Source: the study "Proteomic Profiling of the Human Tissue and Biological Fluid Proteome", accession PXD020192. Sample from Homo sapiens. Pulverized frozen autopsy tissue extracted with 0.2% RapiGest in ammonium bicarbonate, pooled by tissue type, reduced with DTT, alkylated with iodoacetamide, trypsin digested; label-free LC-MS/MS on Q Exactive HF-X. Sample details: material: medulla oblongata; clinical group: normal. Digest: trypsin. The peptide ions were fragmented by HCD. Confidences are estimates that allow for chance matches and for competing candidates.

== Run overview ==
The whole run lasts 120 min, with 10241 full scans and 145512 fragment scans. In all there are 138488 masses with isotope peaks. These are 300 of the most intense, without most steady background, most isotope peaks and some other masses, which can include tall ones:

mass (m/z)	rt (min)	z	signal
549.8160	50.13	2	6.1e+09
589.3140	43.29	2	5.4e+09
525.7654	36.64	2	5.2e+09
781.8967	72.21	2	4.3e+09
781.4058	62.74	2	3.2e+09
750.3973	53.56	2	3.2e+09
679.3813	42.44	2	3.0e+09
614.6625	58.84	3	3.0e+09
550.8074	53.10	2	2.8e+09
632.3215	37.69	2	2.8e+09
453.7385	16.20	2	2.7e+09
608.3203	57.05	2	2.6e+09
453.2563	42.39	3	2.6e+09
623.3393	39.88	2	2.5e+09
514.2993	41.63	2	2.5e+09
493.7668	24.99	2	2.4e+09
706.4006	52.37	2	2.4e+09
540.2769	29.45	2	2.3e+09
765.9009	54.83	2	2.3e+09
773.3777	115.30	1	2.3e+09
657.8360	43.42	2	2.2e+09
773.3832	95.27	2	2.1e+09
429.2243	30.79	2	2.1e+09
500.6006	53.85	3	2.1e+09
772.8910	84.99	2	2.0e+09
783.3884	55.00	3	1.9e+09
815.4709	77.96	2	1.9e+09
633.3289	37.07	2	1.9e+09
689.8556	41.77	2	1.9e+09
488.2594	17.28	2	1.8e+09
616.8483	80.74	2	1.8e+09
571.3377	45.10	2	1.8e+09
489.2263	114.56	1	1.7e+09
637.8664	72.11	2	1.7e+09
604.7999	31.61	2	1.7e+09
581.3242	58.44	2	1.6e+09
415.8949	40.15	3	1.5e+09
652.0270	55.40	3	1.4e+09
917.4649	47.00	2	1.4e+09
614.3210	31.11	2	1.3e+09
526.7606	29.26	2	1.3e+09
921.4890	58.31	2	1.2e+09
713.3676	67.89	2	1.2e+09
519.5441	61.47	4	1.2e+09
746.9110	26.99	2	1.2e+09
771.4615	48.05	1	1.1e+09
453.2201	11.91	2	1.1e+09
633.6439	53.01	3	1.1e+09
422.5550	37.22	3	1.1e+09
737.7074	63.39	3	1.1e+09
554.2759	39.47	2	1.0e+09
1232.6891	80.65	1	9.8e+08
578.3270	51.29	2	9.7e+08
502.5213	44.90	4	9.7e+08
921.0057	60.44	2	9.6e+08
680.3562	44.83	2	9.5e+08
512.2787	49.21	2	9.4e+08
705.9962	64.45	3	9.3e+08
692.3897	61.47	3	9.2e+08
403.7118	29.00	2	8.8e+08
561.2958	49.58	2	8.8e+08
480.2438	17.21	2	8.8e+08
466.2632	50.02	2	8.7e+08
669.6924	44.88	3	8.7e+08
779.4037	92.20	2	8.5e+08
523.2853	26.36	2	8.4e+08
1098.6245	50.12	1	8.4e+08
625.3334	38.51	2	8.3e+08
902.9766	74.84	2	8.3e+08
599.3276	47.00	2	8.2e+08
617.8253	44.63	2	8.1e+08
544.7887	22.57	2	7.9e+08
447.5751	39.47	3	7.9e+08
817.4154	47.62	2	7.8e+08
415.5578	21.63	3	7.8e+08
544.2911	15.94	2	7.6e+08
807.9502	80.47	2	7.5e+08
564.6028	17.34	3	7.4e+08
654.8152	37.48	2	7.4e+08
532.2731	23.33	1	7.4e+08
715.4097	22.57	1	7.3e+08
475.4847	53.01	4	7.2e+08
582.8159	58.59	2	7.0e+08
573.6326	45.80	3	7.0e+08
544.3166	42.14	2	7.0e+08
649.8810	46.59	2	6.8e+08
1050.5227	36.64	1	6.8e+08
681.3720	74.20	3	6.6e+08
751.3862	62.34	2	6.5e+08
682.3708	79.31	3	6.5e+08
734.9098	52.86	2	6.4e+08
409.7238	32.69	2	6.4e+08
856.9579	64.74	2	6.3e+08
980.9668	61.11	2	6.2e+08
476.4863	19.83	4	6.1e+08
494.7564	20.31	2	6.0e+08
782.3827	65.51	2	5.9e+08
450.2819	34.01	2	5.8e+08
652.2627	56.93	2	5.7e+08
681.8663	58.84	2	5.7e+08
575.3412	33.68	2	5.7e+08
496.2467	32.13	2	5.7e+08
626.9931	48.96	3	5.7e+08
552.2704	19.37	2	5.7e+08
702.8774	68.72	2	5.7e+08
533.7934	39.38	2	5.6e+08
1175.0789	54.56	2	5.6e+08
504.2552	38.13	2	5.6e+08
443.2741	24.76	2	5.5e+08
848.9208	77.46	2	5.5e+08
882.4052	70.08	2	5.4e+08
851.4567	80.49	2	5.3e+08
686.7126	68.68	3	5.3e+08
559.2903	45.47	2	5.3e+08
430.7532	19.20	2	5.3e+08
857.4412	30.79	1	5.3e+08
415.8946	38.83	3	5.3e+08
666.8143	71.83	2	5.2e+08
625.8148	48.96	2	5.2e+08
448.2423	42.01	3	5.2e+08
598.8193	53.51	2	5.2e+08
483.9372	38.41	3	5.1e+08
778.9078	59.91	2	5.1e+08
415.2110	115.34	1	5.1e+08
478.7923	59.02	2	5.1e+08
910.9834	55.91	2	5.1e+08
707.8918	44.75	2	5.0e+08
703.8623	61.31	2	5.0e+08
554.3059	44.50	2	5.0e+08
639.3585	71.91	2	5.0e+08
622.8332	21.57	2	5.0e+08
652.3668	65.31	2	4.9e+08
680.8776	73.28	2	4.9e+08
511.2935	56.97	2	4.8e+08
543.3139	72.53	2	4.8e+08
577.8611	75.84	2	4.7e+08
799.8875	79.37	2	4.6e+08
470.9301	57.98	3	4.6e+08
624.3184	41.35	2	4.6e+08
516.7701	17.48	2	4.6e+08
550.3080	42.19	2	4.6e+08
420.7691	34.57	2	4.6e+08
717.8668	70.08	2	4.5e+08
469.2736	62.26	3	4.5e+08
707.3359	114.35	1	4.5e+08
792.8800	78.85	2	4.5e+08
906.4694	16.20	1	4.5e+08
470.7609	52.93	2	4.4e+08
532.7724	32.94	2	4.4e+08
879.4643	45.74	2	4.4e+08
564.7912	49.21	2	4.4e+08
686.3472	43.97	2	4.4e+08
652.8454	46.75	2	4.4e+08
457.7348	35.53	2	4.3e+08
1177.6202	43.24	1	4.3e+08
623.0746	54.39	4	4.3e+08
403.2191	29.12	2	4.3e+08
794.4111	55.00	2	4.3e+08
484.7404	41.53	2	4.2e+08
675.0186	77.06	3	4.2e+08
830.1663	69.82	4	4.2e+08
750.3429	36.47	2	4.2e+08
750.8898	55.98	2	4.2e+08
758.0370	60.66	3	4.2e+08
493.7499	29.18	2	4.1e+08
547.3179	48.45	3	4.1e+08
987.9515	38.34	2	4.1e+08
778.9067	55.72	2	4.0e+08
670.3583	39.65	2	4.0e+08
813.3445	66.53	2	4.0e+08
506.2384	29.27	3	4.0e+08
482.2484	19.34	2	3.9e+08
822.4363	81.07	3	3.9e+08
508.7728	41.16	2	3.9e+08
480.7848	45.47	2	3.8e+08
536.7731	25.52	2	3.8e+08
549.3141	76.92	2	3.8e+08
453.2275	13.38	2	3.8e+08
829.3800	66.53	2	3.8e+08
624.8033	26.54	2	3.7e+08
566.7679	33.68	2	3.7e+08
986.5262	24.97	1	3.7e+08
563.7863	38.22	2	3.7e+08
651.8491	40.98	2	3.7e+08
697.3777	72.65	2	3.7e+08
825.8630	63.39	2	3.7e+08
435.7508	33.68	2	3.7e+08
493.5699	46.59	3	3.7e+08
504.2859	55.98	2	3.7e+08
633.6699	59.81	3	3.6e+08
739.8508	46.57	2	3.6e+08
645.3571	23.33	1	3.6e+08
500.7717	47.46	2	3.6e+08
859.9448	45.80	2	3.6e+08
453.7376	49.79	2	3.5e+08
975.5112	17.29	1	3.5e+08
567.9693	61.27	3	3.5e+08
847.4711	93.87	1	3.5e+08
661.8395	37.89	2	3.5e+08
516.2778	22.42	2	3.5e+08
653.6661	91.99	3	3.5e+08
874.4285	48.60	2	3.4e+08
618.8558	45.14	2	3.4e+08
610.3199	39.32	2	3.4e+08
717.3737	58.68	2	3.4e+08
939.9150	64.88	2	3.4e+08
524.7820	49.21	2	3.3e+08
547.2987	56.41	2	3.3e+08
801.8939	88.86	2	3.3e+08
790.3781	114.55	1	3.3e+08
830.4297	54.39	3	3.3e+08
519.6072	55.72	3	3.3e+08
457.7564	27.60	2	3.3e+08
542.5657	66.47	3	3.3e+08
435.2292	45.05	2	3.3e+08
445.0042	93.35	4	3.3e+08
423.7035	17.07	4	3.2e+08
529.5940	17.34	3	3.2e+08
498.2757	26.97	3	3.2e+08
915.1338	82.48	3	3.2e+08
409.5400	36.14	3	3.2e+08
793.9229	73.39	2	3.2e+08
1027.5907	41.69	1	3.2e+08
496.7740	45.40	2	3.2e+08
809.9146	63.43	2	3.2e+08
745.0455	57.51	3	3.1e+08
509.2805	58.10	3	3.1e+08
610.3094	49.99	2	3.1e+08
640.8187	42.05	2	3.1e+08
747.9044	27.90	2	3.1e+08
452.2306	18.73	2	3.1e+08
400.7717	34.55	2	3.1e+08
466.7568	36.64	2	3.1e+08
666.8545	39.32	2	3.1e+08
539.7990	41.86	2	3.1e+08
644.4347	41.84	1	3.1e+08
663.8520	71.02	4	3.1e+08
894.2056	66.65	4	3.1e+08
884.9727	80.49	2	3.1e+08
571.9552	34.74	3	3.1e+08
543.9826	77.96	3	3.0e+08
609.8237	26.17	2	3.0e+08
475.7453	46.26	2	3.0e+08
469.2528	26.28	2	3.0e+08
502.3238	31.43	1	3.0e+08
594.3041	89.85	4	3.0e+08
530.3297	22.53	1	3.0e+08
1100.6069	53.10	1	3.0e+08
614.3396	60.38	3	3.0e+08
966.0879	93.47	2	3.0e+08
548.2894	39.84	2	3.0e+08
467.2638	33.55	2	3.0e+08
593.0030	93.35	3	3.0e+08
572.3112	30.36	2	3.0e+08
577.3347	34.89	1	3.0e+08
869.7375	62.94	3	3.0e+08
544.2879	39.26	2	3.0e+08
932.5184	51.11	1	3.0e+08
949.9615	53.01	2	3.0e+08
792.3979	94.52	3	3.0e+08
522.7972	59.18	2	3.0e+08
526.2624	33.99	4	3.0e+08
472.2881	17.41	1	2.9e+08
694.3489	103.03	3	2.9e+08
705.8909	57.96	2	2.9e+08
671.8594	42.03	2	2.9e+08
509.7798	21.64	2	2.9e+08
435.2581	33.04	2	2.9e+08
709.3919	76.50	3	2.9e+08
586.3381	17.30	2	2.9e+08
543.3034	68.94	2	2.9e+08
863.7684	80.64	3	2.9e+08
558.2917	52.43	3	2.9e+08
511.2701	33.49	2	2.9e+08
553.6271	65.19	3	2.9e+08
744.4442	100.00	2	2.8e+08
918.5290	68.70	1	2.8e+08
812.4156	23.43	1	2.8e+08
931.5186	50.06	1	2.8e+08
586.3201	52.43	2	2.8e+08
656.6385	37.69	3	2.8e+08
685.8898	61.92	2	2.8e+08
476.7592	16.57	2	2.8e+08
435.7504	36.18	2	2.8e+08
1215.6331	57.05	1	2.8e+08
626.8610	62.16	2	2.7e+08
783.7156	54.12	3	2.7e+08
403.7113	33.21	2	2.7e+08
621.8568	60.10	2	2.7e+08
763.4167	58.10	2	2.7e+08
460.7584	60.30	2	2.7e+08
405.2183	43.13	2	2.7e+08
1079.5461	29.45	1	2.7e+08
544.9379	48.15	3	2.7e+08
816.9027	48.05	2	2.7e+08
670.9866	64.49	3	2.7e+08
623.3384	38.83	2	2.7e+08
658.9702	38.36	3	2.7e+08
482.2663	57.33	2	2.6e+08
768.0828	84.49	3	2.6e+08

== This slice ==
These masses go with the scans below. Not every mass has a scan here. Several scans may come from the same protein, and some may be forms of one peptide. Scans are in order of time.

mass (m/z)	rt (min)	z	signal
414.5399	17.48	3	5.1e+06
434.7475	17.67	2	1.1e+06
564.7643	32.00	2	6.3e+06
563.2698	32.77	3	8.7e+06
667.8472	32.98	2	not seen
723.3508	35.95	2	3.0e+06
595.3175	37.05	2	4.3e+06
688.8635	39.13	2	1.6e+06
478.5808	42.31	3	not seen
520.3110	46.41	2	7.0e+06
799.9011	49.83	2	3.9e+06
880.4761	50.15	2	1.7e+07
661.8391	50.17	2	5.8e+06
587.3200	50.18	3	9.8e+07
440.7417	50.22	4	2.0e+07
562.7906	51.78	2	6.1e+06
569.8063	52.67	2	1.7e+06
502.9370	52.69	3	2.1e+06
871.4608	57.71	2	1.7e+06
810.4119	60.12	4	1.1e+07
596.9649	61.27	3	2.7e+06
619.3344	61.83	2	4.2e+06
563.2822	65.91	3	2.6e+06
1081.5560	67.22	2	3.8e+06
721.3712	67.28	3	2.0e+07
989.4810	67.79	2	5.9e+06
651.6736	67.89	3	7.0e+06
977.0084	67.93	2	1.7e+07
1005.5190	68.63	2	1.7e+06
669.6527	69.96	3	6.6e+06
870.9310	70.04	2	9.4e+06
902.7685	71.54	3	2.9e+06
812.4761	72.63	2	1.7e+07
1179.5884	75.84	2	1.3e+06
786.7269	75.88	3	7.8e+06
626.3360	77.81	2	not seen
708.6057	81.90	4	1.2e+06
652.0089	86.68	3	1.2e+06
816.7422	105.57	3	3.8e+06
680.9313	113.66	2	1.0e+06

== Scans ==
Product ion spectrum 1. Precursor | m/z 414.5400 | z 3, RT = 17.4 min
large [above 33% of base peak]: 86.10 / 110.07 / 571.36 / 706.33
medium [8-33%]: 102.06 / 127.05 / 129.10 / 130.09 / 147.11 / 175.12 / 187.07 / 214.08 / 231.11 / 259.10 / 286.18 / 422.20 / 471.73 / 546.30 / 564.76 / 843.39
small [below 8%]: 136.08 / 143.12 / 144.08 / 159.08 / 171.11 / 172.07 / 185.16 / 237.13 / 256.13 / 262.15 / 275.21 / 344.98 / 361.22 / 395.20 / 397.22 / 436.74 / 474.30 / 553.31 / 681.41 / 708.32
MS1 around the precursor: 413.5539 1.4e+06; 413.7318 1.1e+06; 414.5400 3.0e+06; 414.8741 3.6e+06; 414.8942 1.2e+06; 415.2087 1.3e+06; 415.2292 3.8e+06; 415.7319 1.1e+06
Ranking:
1. LGEVHC(cam)GTNVR [almost certain]
Peaks accounted for:
y1: 175.12
y5: 546.30
y6: 706.33
y7: 843.39
y7++: 422.20
y8++: 471.73
y10++: 564.76
b2: 171.11
a2: 143.12
int(GT): 159.08
int(GE): 187.07
int(VH): 237.13
imm. L/I: 86.10
imm. E: 102.06
imm. H: 110.07

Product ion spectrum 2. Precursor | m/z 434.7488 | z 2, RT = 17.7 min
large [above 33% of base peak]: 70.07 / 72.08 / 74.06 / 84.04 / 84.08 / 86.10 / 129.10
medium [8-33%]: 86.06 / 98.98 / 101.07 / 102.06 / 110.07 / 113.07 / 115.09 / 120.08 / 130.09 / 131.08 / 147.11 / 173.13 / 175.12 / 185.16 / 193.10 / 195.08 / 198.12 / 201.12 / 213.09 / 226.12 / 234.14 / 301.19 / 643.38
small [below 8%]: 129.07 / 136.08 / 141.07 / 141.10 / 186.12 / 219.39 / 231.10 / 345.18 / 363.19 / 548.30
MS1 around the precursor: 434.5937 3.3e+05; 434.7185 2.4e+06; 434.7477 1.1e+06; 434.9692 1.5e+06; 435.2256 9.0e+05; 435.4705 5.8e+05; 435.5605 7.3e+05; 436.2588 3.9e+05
Ranking: no reliable match

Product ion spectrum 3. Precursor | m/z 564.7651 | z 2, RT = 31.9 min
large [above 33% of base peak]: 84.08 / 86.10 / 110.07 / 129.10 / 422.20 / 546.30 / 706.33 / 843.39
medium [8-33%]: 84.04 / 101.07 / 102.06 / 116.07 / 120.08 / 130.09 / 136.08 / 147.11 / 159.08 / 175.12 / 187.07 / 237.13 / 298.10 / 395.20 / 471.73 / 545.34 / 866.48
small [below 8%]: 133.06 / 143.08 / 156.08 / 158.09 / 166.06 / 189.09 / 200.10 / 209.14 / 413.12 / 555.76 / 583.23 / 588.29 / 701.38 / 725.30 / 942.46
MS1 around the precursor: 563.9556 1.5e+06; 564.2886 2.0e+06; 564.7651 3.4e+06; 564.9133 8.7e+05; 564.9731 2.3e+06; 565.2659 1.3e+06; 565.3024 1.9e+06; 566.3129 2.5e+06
Relative to scan 1, this peptide measures about 113.08 Da lighter. Shared peaks include scan 1's y1, y5, y6, y7, y7++ and y8++.
Ranking:
1. GEVHC(cam)GTNVR [almost certain]
Peaks accounted for:
y1: 175.12
y5: 546.30
y6: 706.33
y7: 843.39
y7++: 422.20
y8: 942.46
y8++: 471.73
b2: 187.07
b5: 583.23
y1-NH3: 158.09
a2: 159.08
int(VH-CO): 209.14
int(VH): 237.13
int(HC(cam)): 298.10
imm. E-H2O: 84.04
imm. E: 102.06
imm. H: 110.07

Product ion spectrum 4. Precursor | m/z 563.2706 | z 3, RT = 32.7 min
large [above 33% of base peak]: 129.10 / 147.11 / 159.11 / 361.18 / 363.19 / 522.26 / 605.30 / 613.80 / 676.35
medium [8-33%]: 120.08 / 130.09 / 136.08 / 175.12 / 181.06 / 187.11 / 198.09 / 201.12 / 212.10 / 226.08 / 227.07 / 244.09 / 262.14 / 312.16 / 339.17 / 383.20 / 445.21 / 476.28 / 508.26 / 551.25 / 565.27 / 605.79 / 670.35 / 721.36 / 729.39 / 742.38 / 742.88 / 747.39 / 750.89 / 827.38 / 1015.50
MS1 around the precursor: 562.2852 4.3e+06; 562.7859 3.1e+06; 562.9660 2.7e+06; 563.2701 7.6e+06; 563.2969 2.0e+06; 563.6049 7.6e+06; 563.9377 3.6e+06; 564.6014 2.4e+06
Ranking:
1. QDLPNAM(cam)NAAEITDK [about even]
Peaks accounted for:
y1: 147.11
y2: 262.14
y3: 363.19
y4: 476.28
y6: 676.35
y7: 747.39
b2: 244.09
y1-H2O: 129.10
y1-NH3: 130.09
b2-H2O: 226.08
b2-NH3: 227.07
b3-H2O: 339.17
b5-NH3: 551.25

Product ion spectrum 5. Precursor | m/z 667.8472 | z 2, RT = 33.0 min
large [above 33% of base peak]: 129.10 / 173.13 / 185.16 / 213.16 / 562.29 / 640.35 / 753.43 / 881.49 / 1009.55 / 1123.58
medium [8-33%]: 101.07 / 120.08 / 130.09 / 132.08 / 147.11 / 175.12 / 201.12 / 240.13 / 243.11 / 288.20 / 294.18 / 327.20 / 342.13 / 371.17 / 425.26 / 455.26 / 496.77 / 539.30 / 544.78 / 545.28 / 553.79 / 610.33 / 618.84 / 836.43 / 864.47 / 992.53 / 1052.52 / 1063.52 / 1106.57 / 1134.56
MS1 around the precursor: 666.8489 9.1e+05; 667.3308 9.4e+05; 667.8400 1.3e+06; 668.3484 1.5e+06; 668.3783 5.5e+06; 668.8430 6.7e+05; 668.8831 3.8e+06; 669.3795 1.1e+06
Ranking:
1. SLASDITDEQKK [highly likely]
Peaks accounted for:
y1: 147.11
y9: 1063.52
y10: 1134.56
b2: 201.12
y1-H2O: 129.10
y1-NH3: 130.09
a2: 173.13
imm. Q: 101.07
Probably co-isolated: VLNQQLTNHIR, charge 2, m/z 668.38; its peaks: y1 175.12, b2 213.16, y2 288.20, b3 327.20, y3 425.26, b4 455.26, y4 539.30, y5 640.35, y6 753.43, y7 881.49, y8 1009.55

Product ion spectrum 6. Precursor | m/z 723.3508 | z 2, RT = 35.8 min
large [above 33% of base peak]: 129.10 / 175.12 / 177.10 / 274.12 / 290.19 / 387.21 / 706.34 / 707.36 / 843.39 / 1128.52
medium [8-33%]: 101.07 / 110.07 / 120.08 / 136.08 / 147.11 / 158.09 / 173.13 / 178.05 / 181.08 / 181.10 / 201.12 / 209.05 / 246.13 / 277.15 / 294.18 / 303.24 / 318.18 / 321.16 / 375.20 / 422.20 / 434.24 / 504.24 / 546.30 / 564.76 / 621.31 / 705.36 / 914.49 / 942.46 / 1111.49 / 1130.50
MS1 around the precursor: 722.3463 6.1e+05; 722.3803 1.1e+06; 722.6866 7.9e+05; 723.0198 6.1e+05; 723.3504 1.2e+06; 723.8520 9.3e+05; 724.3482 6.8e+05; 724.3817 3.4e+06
Against scan 1, the neutral mass is about 204.09 Da heavier. Shared peaks include that scan's y1, y5, y6, y7, y7++ and y10++. Shifted by that mass: that scan's b2 to 375.20 (b3 here).
Ranking:
1. (cam)-FLGEVHC(cam)GTNVR [highly likely]
Peaks accounted for:
y1: 175.12
y5: 546.30
y6: 706.34
y7: 843.39
y7++: 422.20
y8: 942.46
y10: 1128.52
y10++: 564.76
y11++: 621.31
b2: 318.18
b3: 375.20
b4: 504.24
y1-NH3: 158.09
y10-NH3: 1111.49
a1: 177.10
a2: 290.19
imm. H: 110.07
imm. F: 120.08

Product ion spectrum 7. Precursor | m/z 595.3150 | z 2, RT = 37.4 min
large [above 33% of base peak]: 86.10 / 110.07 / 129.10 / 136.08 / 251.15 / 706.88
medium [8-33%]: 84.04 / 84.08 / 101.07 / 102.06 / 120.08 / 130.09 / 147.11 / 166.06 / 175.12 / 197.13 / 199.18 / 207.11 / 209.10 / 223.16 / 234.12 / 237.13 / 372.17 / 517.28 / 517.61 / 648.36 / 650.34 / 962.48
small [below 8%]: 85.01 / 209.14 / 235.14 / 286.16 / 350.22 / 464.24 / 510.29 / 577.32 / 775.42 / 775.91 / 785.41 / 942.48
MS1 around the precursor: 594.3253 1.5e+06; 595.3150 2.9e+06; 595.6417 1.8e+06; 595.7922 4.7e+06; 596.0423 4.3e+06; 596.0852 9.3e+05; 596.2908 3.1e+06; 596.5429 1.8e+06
Ranking: not identified

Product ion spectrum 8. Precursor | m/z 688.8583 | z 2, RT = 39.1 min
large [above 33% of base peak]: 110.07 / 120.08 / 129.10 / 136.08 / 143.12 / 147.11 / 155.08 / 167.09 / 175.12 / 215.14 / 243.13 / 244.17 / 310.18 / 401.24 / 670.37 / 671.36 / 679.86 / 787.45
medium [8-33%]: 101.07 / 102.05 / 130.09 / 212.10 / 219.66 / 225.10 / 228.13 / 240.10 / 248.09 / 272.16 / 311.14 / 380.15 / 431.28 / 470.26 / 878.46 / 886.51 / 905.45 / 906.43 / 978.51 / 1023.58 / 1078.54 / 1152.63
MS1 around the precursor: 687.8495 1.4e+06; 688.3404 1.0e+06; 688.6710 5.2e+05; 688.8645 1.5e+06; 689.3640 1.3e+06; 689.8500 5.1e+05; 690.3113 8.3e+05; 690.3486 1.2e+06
Ranking:
1. HSEHVWVEVVR [almost certain]
Peaks accounted for:
y1: 175.12
y6: 787.45
y7: 886.51
y8: 1023.58
y9: 1152.63
b2: 225.10
precursor-H2O++: 679.86
imm. E: 102.05
imm. H: 110.07

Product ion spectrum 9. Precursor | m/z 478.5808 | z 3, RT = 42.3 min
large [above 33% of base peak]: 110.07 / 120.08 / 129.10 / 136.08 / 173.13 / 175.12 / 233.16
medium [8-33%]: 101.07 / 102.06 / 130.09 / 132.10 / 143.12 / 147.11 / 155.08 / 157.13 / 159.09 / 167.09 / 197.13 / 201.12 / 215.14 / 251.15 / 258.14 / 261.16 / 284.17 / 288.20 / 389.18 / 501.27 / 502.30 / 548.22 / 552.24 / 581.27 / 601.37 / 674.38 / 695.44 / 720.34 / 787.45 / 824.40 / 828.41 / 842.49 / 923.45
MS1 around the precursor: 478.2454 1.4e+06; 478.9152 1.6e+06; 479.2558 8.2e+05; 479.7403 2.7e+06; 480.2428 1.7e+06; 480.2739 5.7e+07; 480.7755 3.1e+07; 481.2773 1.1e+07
Ranking:
1. HSEH(cam)VWVEVVR [less likely]
2. H(cam)SEHVWVEVVR [less likely]
3. (cam)-HSEHVWVEVVR [less likely]
Peaks accounted for (first sequence):
y1: 175.12
y4: 502.30
y5: 601.37
y6: 787.45
b4: 548.22
imm. E: 102.06
imm. H: 110.07
imm. W: 159.09

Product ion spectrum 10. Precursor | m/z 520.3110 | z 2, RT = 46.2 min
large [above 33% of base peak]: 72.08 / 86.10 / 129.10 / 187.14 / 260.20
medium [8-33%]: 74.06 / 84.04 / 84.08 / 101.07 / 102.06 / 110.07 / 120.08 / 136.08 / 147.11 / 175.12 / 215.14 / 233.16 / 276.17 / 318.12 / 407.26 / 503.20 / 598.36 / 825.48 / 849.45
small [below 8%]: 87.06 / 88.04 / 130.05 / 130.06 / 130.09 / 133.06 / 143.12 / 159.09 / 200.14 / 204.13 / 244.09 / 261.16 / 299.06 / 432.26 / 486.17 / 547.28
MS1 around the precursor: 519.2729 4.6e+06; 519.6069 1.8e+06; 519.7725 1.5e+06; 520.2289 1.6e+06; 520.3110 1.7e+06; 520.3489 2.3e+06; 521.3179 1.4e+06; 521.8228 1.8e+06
Ranking:
1. TLNISGPPLK [more likely than not]
Peaks accounted for:
y1: 147.11
y2: 260.20
y6: 598.36
y8: 825.48
b2: 215.14
y1-H2O: 129.10
y1-NH3: 130.09
a1: 74.06
a2: 187.14
imm. K-NH3: 84.08
imm. L/I: 86.10
imm. N: 87.06

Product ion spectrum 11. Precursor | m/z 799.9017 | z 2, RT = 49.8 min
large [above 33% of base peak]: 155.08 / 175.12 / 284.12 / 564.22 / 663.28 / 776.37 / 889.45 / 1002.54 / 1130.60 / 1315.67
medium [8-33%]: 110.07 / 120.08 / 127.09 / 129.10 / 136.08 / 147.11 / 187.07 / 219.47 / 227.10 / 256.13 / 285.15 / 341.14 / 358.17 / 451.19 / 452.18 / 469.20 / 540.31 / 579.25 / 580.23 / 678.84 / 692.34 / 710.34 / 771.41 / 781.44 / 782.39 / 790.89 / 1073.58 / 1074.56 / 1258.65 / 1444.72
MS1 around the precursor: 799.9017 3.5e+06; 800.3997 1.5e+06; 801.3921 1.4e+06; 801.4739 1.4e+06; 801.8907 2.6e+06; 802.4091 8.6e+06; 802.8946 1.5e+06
Ranking:
1. GPEGQGAILLVNC(cam)DR [almost certain]
Peaks accounted for:
y1: 175.12
y4: 564.22
y5: 663.28
y6: 776.37
y7: 889.45
y8: 1002.54
y9: 1073.58
y10: 1130.60
y11: 1258.65
y12: 1315.67
y13: 1444.72
b2: 155.08
b3: 284.12
b4: 341.14
b5: 469.20
b8: 710.34
b5-H2O: 451.19
b5-NH3: 452.18
b7-H2O: 579.25
b7-NH3: 580.23
b8-H2O: 692.34
a2: 127.09
a3: 256.13
precursor-H2O++: 790.89
int(EG): 187.07
int(PE): 227.10

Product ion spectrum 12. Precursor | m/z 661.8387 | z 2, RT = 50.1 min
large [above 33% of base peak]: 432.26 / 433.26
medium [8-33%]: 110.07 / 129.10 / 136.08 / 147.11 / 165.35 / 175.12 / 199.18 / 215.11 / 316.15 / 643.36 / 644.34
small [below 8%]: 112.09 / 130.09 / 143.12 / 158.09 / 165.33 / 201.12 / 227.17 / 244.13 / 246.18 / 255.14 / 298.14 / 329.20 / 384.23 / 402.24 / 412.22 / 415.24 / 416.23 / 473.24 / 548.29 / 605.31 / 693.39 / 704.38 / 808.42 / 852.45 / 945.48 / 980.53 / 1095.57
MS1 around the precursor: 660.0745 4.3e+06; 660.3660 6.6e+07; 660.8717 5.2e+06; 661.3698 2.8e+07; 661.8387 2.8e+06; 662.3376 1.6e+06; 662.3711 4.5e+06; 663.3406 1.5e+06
Ranking:
1. LTYHDVGLNYK [highly likely]
Peaks accounted for:
y1: 147.11
y6: 693.39
y7: 808.42
y8: 945.48
y8++: 473.24
y1-H2O: 129.10
y1-NH3: 130.09
imm. H: 110.07
imm. Y: 136.08

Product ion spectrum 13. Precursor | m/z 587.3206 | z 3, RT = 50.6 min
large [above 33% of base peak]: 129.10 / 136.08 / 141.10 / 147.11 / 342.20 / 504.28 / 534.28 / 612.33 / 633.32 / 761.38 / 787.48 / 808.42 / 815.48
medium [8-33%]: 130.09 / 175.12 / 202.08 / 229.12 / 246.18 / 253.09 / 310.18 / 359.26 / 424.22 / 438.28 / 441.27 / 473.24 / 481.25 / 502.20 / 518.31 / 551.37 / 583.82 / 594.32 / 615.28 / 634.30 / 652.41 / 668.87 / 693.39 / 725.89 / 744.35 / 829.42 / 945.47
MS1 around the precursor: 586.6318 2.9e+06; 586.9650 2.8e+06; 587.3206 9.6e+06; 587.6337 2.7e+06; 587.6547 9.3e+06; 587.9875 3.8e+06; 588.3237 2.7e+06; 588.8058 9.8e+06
Compared with scan 12, the neutral mass is about 437.28 Da heavier. The two peak together, so the shorter may have broken off the longer in the ion source. The peaks in common include that scan's y1, y6, y7, y8 and y8++.
Ranking:
1. RPAILTYHDVGLNYK [almost certain]
Peaks accounted for:
y1: 147.11
y2: 310.18
y3: 424.22
y5: 594.32
y6: 693.39
y7: 808.42
y8: 945.47
y8++: 473.24
b4: 438.28
b5: 551.37
b6: 652.41
b7: 815.48
b9++: 534.28
b10++: 583.82
b11++: 612.33
b12++: 668.87
b13++: 725.89
y1-H2O: 129.10
y1-NH3: 130.09
a7: 787.48
int(HD): 253.09
imm. Y: 136.08

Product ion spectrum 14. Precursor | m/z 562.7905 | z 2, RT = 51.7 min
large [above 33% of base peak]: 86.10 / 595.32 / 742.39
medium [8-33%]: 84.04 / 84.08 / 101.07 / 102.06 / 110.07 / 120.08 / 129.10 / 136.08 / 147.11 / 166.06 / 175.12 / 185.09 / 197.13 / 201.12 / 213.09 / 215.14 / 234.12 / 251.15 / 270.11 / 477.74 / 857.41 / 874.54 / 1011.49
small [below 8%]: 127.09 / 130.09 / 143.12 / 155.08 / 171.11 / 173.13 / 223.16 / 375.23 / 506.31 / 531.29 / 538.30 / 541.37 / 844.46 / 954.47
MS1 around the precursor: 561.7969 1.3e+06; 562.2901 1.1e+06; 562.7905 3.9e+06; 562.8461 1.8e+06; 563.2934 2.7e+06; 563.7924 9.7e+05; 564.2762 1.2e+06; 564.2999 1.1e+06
Ranking:
1. LGPDFGYVTR [almost certain]
Peaks accounted for:
y1: 175.12
y3: 375.23
y4: 538.30
y5: 595.32
y6: 742.39
y7: 857.41
y8: 954.47
y8++: 477.74
y9: 1011.49
b2: 171.11
a2: 143.12
int(GP-CO): 127.09
int(GP): 155.08
int(VT-CO): 173.13
int(PD-CO): 185.09
int(VT): 201.12
int(PD): 213.09
int(GPD): 270.11
imm. L/I: 86.10
imm. F: 120.08
imm. Y: 136.08

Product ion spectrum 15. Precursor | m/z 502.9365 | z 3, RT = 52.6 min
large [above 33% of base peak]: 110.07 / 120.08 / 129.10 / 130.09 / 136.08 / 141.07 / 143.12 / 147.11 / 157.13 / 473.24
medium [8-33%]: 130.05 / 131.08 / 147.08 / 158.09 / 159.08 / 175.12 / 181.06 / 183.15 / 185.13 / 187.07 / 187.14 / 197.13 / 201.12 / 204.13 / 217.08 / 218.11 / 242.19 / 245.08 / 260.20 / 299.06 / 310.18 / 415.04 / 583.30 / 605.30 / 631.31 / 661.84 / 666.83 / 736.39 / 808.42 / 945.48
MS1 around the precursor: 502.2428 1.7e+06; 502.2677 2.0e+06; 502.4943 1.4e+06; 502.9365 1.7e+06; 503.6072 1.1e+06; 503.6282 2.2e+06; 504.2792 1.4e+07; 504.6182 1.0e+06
Relative to scan 12, this peptide measures about 184.12 Da heavier. The peaks in common include scan 12's y1, y7, y8 and y8++.
Ranking:
1. AILTYHDVGLNYK [almost certain]
Peaks accounted for:
y1: 147.11
y2: 310.18
y7: 808.42
y8: 945.48
y8++: 473.24
y10++: 605.30
y11++: 661.84
b2: 185.13
y1-H2O: 129.10
y1-NH3: 130.09
y2-NH3++: 147.08
a2: 157.13
imm. H: 110.07
imm. Y: 136.08

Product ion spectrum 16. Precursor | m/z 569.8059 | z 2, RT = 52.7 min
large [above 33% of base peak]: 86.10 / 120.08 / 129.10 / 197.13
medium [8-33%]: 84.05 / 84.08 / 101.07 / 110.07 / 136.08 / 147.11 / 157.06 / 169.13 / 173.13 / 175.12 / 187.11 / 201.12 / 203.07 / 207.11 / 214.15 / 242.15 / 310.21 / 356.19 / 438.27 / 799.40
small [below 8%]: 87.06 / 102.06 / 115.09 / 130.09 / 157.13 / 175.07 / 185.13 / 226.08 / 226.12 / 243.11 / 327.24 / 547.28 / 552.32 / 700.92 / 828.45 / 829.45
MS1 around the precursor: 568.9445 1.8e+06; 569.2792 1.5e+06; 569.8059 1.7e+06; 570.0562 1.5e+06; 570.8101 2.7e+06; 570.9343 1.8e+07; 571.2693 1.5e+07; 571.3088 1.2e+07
Ranking: none found

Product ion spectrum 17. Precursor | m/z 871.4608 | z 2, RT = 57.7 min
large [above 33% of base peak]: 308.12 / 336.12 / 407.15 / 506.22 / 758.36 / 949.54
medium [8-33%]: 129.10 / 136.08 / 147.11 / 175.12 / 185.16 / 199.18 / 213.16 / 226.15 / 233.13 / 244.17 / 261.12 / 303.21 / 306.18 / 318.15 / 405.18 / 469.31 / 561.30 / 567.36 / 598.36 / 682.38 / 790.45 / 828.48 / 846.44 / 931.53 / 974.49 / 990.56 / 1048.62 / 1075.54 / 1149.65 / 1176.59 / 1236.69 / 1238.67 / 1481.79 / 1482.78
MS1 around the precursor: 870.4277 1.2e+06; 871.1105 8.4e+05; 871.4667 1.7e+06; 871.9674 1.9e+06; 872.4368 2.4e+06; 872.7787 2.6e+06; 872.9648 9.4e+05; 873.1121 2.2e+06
Ranking:
1. PYGSVTFTVYGTPKPK [almost certain]
Peaks accounted for:
y1: 147.11
y2: 244.17
y4: 469.31
y7: 790.45
y9: 990.56
y11: 1238.67
y14: 1481.79
b2: 261.12
b3: 318.15
b4: 405.18
y1-H2O: 129.10
y2-H2O: 226.15
a2: 233.13
int(YGS): 308.12
imm. Y: 136.08

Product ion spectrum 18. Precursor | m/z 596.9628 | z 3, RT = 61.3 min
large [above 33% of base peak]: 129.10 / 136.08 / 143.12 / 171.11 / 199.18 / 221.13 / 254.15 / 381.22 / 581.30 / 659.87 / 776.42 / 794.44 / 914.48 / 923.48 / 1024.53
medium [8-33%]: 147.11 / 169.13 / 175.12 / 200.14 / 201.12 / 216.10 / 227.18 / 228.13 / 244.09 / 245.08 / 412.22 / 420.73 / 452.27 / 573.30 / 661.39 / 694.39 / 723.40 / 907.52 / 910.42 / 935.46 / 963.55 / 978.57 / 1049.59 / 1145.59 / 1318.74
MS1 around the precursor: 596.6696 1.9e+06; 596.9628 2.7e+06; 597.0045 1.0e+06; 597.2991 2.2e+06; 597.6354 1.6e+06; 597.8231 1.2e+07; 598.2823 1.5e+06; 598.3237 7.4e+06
Ranking:
1. IQDEIEFGYIEAPHK [highly likely]
Peaks accounted for:
y1: 147.11
y3: 381.22
y4: 452.27
y5: 581.30
y6: 694.39
y8: 914.48
y1-H2O: 129.10
imm. Y: 136.08

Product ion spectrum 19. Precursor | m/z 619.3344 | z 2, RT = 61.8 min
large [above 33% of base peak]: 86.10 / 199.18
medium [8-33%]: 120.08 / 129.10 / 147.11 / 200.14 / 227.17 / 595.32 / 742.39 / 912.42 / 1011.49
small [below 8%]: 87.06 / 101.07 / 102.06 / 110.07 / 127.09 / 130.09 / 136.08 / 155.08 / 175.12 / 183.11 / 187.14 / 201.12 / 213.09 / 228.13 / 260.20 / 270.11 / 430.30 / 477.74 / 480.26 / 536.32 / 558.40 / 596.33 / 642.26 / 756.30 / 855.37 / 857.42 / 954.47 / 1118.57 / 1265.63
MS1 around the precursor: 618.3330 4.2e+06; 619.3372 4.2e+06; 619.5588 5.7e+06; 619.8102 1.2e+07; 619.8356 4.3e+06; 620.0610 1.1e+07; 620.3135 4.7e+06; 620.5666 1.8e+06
Against scan 14, the neutral mass is about 113.09 Da heavier. Recurring here: scan 14's y1, y5, y6, y7, y8, y8++ and y9.
Ranking:
1. LLGPDFGYVTR [almost certain]
Peaks accounted for:
y1: 175.12
y5: 595.32
y6: 742.39
y7: 857.42
y8: 954.47
y8++: 477.74
y9: 1011.49
b2: 227.17
a2: 199.18
int(GP-CO): 127.09
int(GP): 155.08
int(VT-H2O): 183.11
int(VT): 201.12
int(PD): 213.09
int(GPD): 270.11
imm. L/I: 86.10
imm. F: 120.08
imm. Y: 136.08

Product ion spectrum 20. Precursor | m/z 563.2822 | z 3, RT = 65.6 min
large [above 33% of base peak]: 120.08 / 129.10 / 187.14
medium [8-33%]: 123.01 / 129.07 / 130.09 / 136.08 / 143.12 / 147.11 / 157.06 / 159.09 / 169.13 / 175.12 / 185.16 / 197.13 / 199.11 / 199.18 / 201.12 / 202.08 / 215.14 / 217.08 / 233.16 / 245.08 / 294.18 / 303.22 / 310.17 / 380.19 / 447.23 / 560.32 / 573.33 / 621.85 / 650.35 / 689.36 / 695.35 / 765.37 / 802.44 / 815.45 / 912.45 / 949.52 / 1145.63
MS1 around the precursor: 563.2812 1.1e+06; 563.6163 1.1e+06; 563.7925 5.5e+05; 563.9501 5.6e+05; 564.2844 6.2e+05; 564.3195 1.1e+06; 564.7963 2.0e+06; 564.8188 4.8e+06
Ranking:
1. (cam)-GSDEPPVFLEIHYK [more likely than not]
Peaks accounted for:
y1: 147.11
y2: 310.17
y3: 447.23
y4: 560.32
y5: 689.36
y6: 802.44
y7: 949.52
y9: 1145.63
y9++: 573.33
y10++: 621.85
b2: 202.08
y1-H2O: 129.10
y1-NH3: 130.09
int(PV-CO): 169.13
int(PV): 197.13
int(DE-CO): 217.08
int(DE): 245.08
int(PPV): 294.18
int(EIH): 380.19
imm. F: 120.08
imm. Y: 136.08

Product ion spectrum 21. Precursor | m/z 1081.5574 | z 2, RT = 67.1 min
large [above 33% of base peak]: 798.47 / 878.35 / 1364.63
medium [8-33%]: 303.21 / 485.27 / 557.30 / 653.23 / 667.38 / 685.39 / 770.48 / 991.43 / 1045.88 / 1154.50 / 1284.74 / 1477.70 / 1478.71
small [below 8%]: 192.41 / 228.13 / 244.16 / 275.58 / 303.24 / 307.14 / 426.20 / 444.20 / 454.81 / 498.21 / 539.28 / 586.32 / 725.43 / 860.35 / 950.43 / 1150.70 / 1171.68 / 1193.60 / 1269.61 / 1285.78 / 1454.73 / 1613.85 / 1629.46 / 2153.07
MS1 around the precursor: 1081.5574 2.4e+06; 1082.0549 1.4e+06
Ranking:
1. LKAGDTVIPLYIPQC(cam)GEC(cam)K [almost certain]
Peaks accounted for:
y2: 307.14
y5: 653.23
y7: 878.35
y8: 991.43
y9: 1154.50
y11: 1364.63
y12: 1477.70
b5: 485.27
b6: 586.32
b7: 685.39
b8: 798.47
b11: 1171.68
b12: 1284.74
y7-H2O: 860.35
b7-H2O: 667.38
y12 isotope: 1478.71

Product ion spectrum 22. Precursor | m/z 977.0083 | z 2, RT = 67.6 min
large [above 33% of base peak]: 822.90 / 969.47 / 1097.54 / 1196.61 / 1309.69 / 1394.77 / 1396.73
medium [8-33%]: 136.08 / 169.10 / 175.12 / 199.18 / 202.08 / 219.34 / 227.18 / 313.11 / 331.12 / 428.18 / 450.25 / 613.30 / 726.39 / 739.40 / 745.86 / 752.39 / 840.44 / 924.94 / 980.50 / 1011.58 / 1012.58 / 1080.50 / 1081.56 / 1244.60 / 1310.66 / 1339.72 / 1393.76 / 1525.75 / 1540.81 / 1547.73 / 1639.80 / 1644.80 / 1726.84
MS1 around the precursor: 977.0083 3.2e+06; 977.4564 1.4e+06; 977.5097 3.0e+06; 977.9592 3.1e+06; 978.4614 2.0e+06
Ranking:
1. ILSNESLVQENLYFQR [almost certain]
Peaks accounted for:
y1: 175.12
y3: 450.25
y4: 613.30
y5: 726.39
y6: 840.44
y7: 969.47
y8: 1097.54
y9: 1196.61
y10: 1309.69
y11: 1396.73
y12: 1525.75
y13: 1639.80
y14: 1726.84
b2: 227.18
y8-NH3: 1080.50
b7-H2O: 739.40
a2: 199.18
int(SN): 202.08
int(SNE-H2O): 313.11
int(SNE): 331.12
imm. Y: 136.08

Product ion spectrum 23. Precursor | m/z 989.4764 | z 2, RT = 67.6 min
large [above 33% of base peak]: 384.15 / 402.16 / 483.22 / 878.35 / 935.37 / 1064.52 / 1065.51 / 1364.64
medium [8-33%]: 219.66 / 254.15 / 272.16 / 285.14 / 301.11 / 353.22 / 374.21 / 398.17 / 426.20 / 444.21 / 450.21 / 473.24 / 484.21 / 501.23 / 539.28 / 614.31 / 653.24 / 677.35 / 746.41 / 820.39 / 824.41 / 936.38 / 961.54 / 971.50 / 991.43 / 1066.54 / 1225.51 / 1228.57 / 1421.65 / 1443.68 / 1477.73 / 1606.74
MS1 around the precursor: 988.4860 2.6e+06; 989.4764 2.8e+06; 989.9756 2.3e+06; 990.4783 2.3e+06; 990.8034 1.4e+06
Ranking:
1. (cam)-AGDTVIPLYIPQC(cam)GEC(cam)K [less likely]
Peaks accounted for:
y5: 653.24
y7: 878.35
y8: 991.43
y11: 1364.64
y12: 1477.73
b3: 301.11
b4: 402.16
b5: 501.23
b6: 614.31
b4-H2O: 384.15
b5-H2O: 483.22
a5: 473.24
int(PLY): 374.21

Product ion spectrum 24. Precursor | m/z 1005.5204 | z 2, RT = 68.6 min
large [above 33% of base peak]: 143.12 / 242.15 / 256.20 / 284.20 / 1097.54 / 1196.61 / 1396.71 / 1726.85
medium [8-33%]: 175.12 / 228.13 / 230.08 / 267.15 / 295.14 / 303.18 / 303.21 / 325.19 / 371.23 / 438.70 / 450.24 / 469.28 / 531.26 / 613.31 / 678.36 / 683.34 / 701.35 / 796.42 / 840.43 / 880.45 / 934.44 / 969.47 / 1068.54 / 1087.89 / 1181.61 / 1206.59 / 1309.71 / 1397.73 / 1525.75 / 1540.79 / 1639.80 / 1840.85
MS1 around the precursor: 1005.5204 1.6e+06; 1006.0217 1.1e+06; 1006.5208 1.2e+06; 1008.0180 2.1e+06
Against scan 22, the neutral mass is about 57.02 Da heavier. The peaks in common include that scan's y7, y8, y9, y10, y11, y12, y13 and y14. Shifted by that mass: scan 22's b2 to 284.20.
Ranking:
1. (cam)-ILSNESLVQENLYFQR [more likely than not]
Peaks accounted for:
y1: 175.12
y2: 303.18
y3: 450.24
y4: 613.31
y6: 840.43
y7: 969.47
y8: 1097.54
y9: 1196.61
y10: 1309.71
y11: 1396.71
y12: 1525.75
y13: 1639.80
y14: 1726.85
b2: 284.20
b3: 371.23
b6: 701.35
b12: 1397.73
b6-H2O: 683.34
b7-H2O: 796.42
a1: 143.12
a2: 256.20
int(VQ): 228.13

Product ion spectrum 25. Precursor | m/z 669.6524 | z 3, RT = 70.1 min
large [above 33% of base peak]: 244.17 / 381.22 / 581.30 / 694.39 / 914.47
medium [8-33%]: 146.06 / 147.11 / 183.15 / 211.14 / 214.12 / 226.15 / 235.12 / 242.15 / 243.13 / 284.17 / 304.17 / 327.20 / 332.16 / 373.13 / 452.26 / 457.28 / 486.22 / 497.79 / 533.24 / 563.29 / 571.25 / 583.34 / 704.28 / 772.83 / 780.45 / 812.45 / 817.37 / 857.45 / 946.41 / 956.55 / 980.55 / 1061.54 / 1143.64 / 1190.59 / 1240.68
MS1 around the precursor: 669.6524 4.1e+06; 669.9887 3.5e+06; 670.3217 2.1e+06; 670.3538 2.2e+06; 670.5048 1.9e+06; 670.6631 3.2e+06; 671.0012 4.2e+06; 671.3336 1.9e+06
Compared with scan 18, the neutral mass is about 218.07 Da heavier. Recurring here: that scan's y1, y3, y4, y5, y6 and y8.
Ranking:
1. W(diox)IQDEIEFGYIEAPHK [highly likely]
Peaks accounted for:
y1: 147.11
y2: 284.17
y3: 381.22
y4: 452.26
y5: 581.30
y6: 694.39
y7: 857.45
y8: 914.47
y9: 1061.54
y10: 1190.59
b2: 332.16
b5: 704.28
b6: 817.37
b7: 946.41
y5-H2O: 563.29
a2: 304.17
int(PH): 235.12
int(IQ): 242.15
int(EI): 243.13
int(QDE): 373.13
int(IQDE): 486.22

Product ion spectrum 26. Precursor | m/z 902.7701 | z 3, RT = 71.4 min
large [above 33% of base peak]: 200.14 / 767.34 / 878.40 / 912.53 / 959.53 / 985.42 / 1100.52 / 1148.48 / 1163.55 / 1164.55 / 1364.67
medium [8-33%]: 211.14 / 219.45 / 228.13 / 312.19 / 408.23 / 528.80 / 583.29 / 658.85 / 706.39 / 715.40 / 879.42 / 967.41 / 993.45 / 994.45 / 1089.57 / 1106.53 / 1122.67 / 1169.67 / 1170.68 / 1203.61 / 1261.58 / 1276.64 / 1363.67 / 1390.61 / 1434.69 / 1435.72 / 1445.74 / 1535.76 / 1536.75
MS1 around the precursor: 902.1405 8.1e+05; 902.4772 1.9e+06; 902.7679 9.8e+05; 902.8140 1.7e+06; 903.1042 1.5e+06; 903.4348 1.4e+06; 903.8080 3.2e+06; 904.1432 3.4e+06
Ranking:
1. NIITHAPNLDNIELYW(diox)NSYNNR [about even]
Peaks accounted for:
y6: 767.34
y7: 985.42
y8: 1148.48
y9: 1261.58
y10: 1390.61
b2: 228.13
b10: 1089.57
b11: 1203.61
b12++: 658.85
b13: 1445.74
y7-H2O: 967.41
a2: 200.14

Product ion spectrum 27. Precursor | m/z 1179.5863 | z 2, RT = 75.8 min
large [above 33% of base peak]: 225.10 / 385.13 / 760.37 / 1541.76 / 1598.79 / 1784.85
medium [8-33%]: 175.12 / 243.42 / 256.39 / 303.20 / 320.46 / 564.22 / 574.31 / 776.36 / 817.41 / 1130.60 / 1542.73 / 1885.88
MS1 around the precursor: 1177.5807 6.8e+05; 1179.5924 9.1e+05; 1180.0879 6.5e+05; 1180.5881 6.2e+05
Against scan 11, this peptide measures about 759.37 Da heavier. The peaks in common include scan 11's y1, y4, y6 and y10.
Ranking:
1. KASWTWGPEGQGAILLVNC(cam)DR [highly likely]
Peaks accounted for:
y1: 175.12
y4: 564.22
y6: 776.36
y10: 1130.60
y14: 1541.76
y15: 1598.79
y16: 1784.85
y17: 1885.88
b5: 574.31
b6: 760.37
b7: 817.41

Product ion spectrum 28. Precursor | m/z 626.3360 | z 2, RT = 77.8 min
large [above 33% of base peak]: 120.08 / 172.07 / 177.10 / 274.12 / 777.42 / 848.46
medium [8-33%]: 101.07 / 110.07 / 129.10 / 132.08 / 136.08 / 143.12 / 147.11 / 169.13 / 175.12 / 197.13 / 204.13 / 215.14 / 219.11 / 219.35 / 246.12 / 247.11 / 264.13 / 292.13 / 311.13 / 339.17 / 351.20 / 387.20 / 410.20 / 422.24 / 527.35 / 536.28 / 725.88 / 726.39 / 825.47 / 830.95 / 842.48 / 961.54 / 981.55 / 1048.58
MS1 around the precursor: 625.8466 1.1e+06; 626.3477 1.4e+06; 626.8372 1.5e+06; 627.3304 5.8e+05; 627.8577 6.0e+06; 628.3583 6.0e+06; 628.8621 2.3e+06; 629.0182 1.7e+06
Ranking:
1. GNVGVVLFN(deam)FGK [highly likely]
Peaks accounted for:
y1: 147.11
y2: 204.13
y3: 351.20
y6: 726.39
y7: 825.47
y9: 981.55
b2: 172.07
y1-H2O: 129.10
b4-NH3: 311.13
b5-NH3: 410.20
imm. F: 120.08

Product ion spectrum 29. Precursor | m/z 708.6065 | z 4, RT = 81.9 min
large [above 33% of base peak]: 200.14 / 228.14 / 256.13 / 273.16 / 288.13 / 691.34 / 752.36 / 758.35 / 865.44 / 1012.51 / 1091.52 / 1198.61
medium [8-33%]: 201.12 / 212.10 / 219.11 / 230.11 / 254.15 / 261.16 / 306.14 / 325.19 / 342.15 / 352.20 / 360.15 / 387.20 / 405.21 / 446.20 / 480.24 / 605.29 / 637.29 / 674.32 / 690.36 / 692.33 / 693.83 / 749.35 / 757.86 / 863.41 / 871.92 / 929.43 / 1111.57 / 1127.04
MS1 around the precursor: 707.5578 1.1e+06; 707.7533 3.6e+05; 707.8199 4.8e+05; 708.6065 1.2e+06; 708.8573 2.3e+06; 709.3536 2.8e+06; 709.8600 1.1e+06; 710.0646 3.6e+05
Ranking:
1. NIITHAPNLDNIELYWN(deam)SYNNRR [about even]
2. NIITHAPNLDNIELYWNSYNN(deam)RR [less likely]
3. NIITHAPNLDNIELYWNSYN(deam)NRR [less likely]
Peaks accounted for (first sequence):
y6++: 405.21
y9++: 637.29
y10++: 693.83
y11++: 758.35
y13++: 871.92
y14++: 929.43
y17++: 1091.52
y18++: 1127.04
b2: 228.14
y11-H2O++: 749.35
y13-NH3++: 863.41
a2: 200.14
int(PNL): 325.19
int(ITH): 352.20

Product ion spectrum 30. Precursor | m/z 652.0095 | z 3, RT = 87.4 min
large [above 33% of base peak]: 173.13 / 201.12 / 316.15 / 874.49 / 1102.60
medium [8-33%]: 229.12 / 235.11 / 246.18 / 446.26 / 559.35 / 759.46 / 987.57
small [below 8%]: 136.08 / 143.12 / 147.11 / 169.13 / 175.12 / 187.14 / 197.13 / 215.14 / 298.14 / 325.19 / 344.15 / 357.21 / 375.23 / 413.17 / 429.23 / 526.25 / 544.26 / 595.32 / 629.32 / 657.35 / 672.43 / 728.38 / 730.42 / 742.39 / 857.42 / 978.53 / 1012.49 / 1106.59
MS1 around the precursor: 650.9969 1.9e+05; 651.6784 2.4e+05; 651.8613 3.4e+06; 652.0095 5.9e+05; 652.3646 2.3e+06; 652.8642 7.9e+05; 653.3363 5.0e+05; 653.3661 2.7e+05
Ranking:
1. DFPVKELLGPDFGYVTR selected as M+1 [about even]
Peaks accounted for:
y1: 175.12
y5: 595.32
y6: 742.39
y7: 857.42
a2: 235.11
imm. Y: 136.08

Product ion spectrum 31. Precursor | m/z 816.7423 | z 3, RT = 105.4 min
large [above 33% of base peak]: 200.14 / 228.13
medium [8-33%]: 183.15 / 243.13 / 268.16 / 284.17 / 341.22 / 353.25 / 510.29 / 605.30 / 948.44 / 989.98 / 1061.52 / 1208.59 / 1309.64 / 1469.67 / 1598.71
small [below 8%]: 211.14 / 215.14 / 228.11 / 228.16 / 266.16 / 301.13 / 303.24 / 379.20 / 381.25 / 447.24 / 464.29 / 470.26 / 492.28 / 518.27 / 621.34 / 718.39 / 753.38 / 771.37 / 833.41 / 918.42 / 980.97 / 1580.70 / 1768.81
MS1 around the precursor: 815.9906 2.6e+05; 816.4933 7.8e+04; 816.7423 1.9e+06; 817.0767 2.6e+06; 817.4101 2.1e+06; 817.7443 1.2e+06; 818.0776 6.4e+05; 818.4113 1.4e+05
Ranking:
1. (cam)-GLLEPLGLEC(cam)TFIDDISAYHK [more likely than not]
Peaks accounted for:
y2: 284.17
y3: 447.24
y4: 518.27
y5: 605.30
y6: 718.39
y7: 833.41
y8: 948.44
y9: 1061.52
y10: 1208.59
y11: 1309.64
y12: 1469.67
y13: 1598.71
y15: 1768.81
y17++: 989.98
b2: 228.13
b3: 341.22
b4: 470.26
y2-H2O: 266.16
y13-H2O: 1580.70
y17-H2O++: 980.97
a2: 200.14
int(PL-CO): 183.15
int(PL): 211.14
int(LE-CO): 215.14
int(LE): 243.13
int(PLG): 268.16
int(PLGL): 381.25
int(PLGLE): 510.29

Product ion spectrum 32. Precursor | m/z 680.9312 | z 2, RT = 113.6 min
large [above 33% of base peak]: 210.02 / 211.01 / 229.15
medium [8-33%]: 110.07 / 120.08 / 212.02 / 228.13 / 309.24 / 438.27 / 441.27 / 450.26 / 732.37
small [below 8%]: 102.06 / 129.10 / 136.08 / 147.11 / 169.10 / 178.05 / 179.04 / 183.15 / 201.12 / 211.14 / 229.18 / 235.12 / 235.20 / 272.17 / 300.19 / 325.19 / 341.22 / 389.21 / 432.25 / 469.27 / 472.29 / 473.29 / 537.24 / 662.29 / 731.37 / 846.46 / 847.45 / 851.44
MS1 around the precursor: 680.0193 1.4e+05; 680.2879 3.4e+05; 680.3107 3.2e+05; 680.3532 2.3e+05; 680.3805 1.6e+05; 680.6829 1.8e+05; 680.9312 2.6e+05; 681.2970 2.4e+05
Ranking:
1. LNLPINIIGLAPL [more likely than not]
Peaks accounted for:
y2: 229.15
y3: 300.19
b2: 228.13
b3: 341.22
b4: 438.27
y2-H2O: 211.14
int(NLP): 325.19

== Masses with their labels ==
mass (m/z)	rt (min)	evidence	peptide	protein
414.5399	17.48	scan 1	LGEVHC(cam)GTNVR	PADI2
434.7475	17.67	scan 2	no label	-
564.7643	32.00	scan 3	GEVHC(cam)GTNVR	PADI2 (or a close relative)
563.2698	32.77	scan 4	QDLPNAM(cam)NAAEITDK (uncertain)	ARF1 (or a close relative), if the peptide is right
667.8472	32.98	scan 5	SLASDITDEQKK	NQO2
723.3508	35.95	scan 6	(cam)-FLGEVHC(cam)GTNVR	PADI2
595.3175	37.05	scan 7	no label	-
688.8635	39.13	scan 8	HSEHVWVEVVR	PADI2
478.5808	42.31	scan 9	HSEH(cam)VWVEVVR (only a guess)	PADI2, if the peptide is right
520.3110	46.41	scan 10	TLNISGPPLK (uncertain)	LAP3, if the peptide is right
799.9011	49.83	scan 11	GPEGQGAILLVNC(cam)DR	PADI2
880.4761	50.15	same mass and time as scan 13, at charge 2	RPAILTYHDVGLNYK	NDRG2
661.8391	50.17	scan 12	LTYHDVGLNYK	NDRG2
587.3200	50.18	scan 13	RPAILTYHDVGLNYK	NDRG2
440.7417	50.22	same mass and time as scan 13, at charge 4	RPAILTYHDVGLNYK	NDRG2
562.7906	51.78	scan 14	LGPDFGYVTR	PADI2 (or a close relative)
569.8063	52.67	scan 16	no label	-
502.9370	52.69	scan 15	AILTYHDVGLNYK	NDRG2
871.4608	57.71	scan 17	PYGSVTFTVYGTPKPK	NDRG2
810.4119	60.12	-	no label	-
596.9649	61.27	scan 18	IQDEIEFGYIEAPHK	PADI2
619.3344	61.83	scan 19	LLGPDFGYVTR	PADI2 (or a close relative)
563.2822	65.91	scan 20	(cam)-GSDEPPVFLEIHYK (uncertain)	LAP3, if the peptide is right
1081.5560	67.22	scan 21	LKAGDTVIPLYIPQC(cam)GEC(cam)K	ADH5
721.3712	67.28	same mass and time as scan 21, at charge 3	LKAGDTVIPLYIPQC(cam)GEC(cam)K	ADH5
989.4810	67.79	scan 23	(cam)-AGDTVIPLYIPQC(cam)GEC(cam)K (only a guess)	ADH5, if the peptide is right
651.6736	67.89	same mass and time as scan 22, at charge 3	ILSNESLVQENLYFQR	PADI2
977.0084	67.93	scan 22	ILSNESLVQENLYFQR	PADI2
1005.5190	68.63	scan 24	(cam)-ILSNESLVQENLYFQR (uncertain)	PADI2, if the peptide is right
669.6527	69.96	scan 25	W(diox)IQDEIEFGYIEAPHK	PADI2
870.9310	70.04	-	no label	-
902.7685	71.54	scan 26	NIITHAPNLDNIELYW(diox)NSYNNR (only a guess)	NDRG2, if the peptide is right
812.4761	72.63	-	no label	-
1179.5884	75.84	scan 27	KASWTWGPEGQGAILLVNC(cam)DR	PADI2
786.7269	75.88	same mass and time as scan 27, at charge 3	KASWTWGPEGQGAILLVNC(cam)DR	PADI2
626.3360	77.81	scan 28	GNVGVVLFN(deam)FGK	DUT
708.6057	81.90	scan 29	NIITHAPNLDNIELYWN(deam)SYNNRR (site uncertain)	NDRG2
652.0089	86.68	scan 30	DFPVKELLGPDFGYVTR selected as M+1 (uncertain)	PADI2, if the peptide is right
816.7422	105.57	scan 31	(cam)-GLLEPLGLEC(cam)TFIDDISAYHK (uncertain)	PADI2, if the peptide is right
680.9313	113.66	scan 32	LNLPINIIGLAPL (uncertain)	LAP3, if the peptide is right

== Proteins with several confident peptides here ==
- Scans 1, 3, 6, 8, 11, 14, 18, 19, 22, 25 and 27: 11 peptides of Protein-arginine deiminase type-2 (PADI2, Q9Y2J8). These scans cover residues 44-54, 137-157, 348-363, 385-395, 531-546 and 641-652 of its 665 residues. 3 of the peptides could also come from a close relative. Scans 9, 24, 30 and 31 may belong here too.
- Scans 12, 13, 15, 17 and 29: 5 peptides of Protein NDRG2 (NDRG2, Q9UN36). These scans cover residues 46-76 and 219-241 of its 371 residues. Scan 26 may belong here too.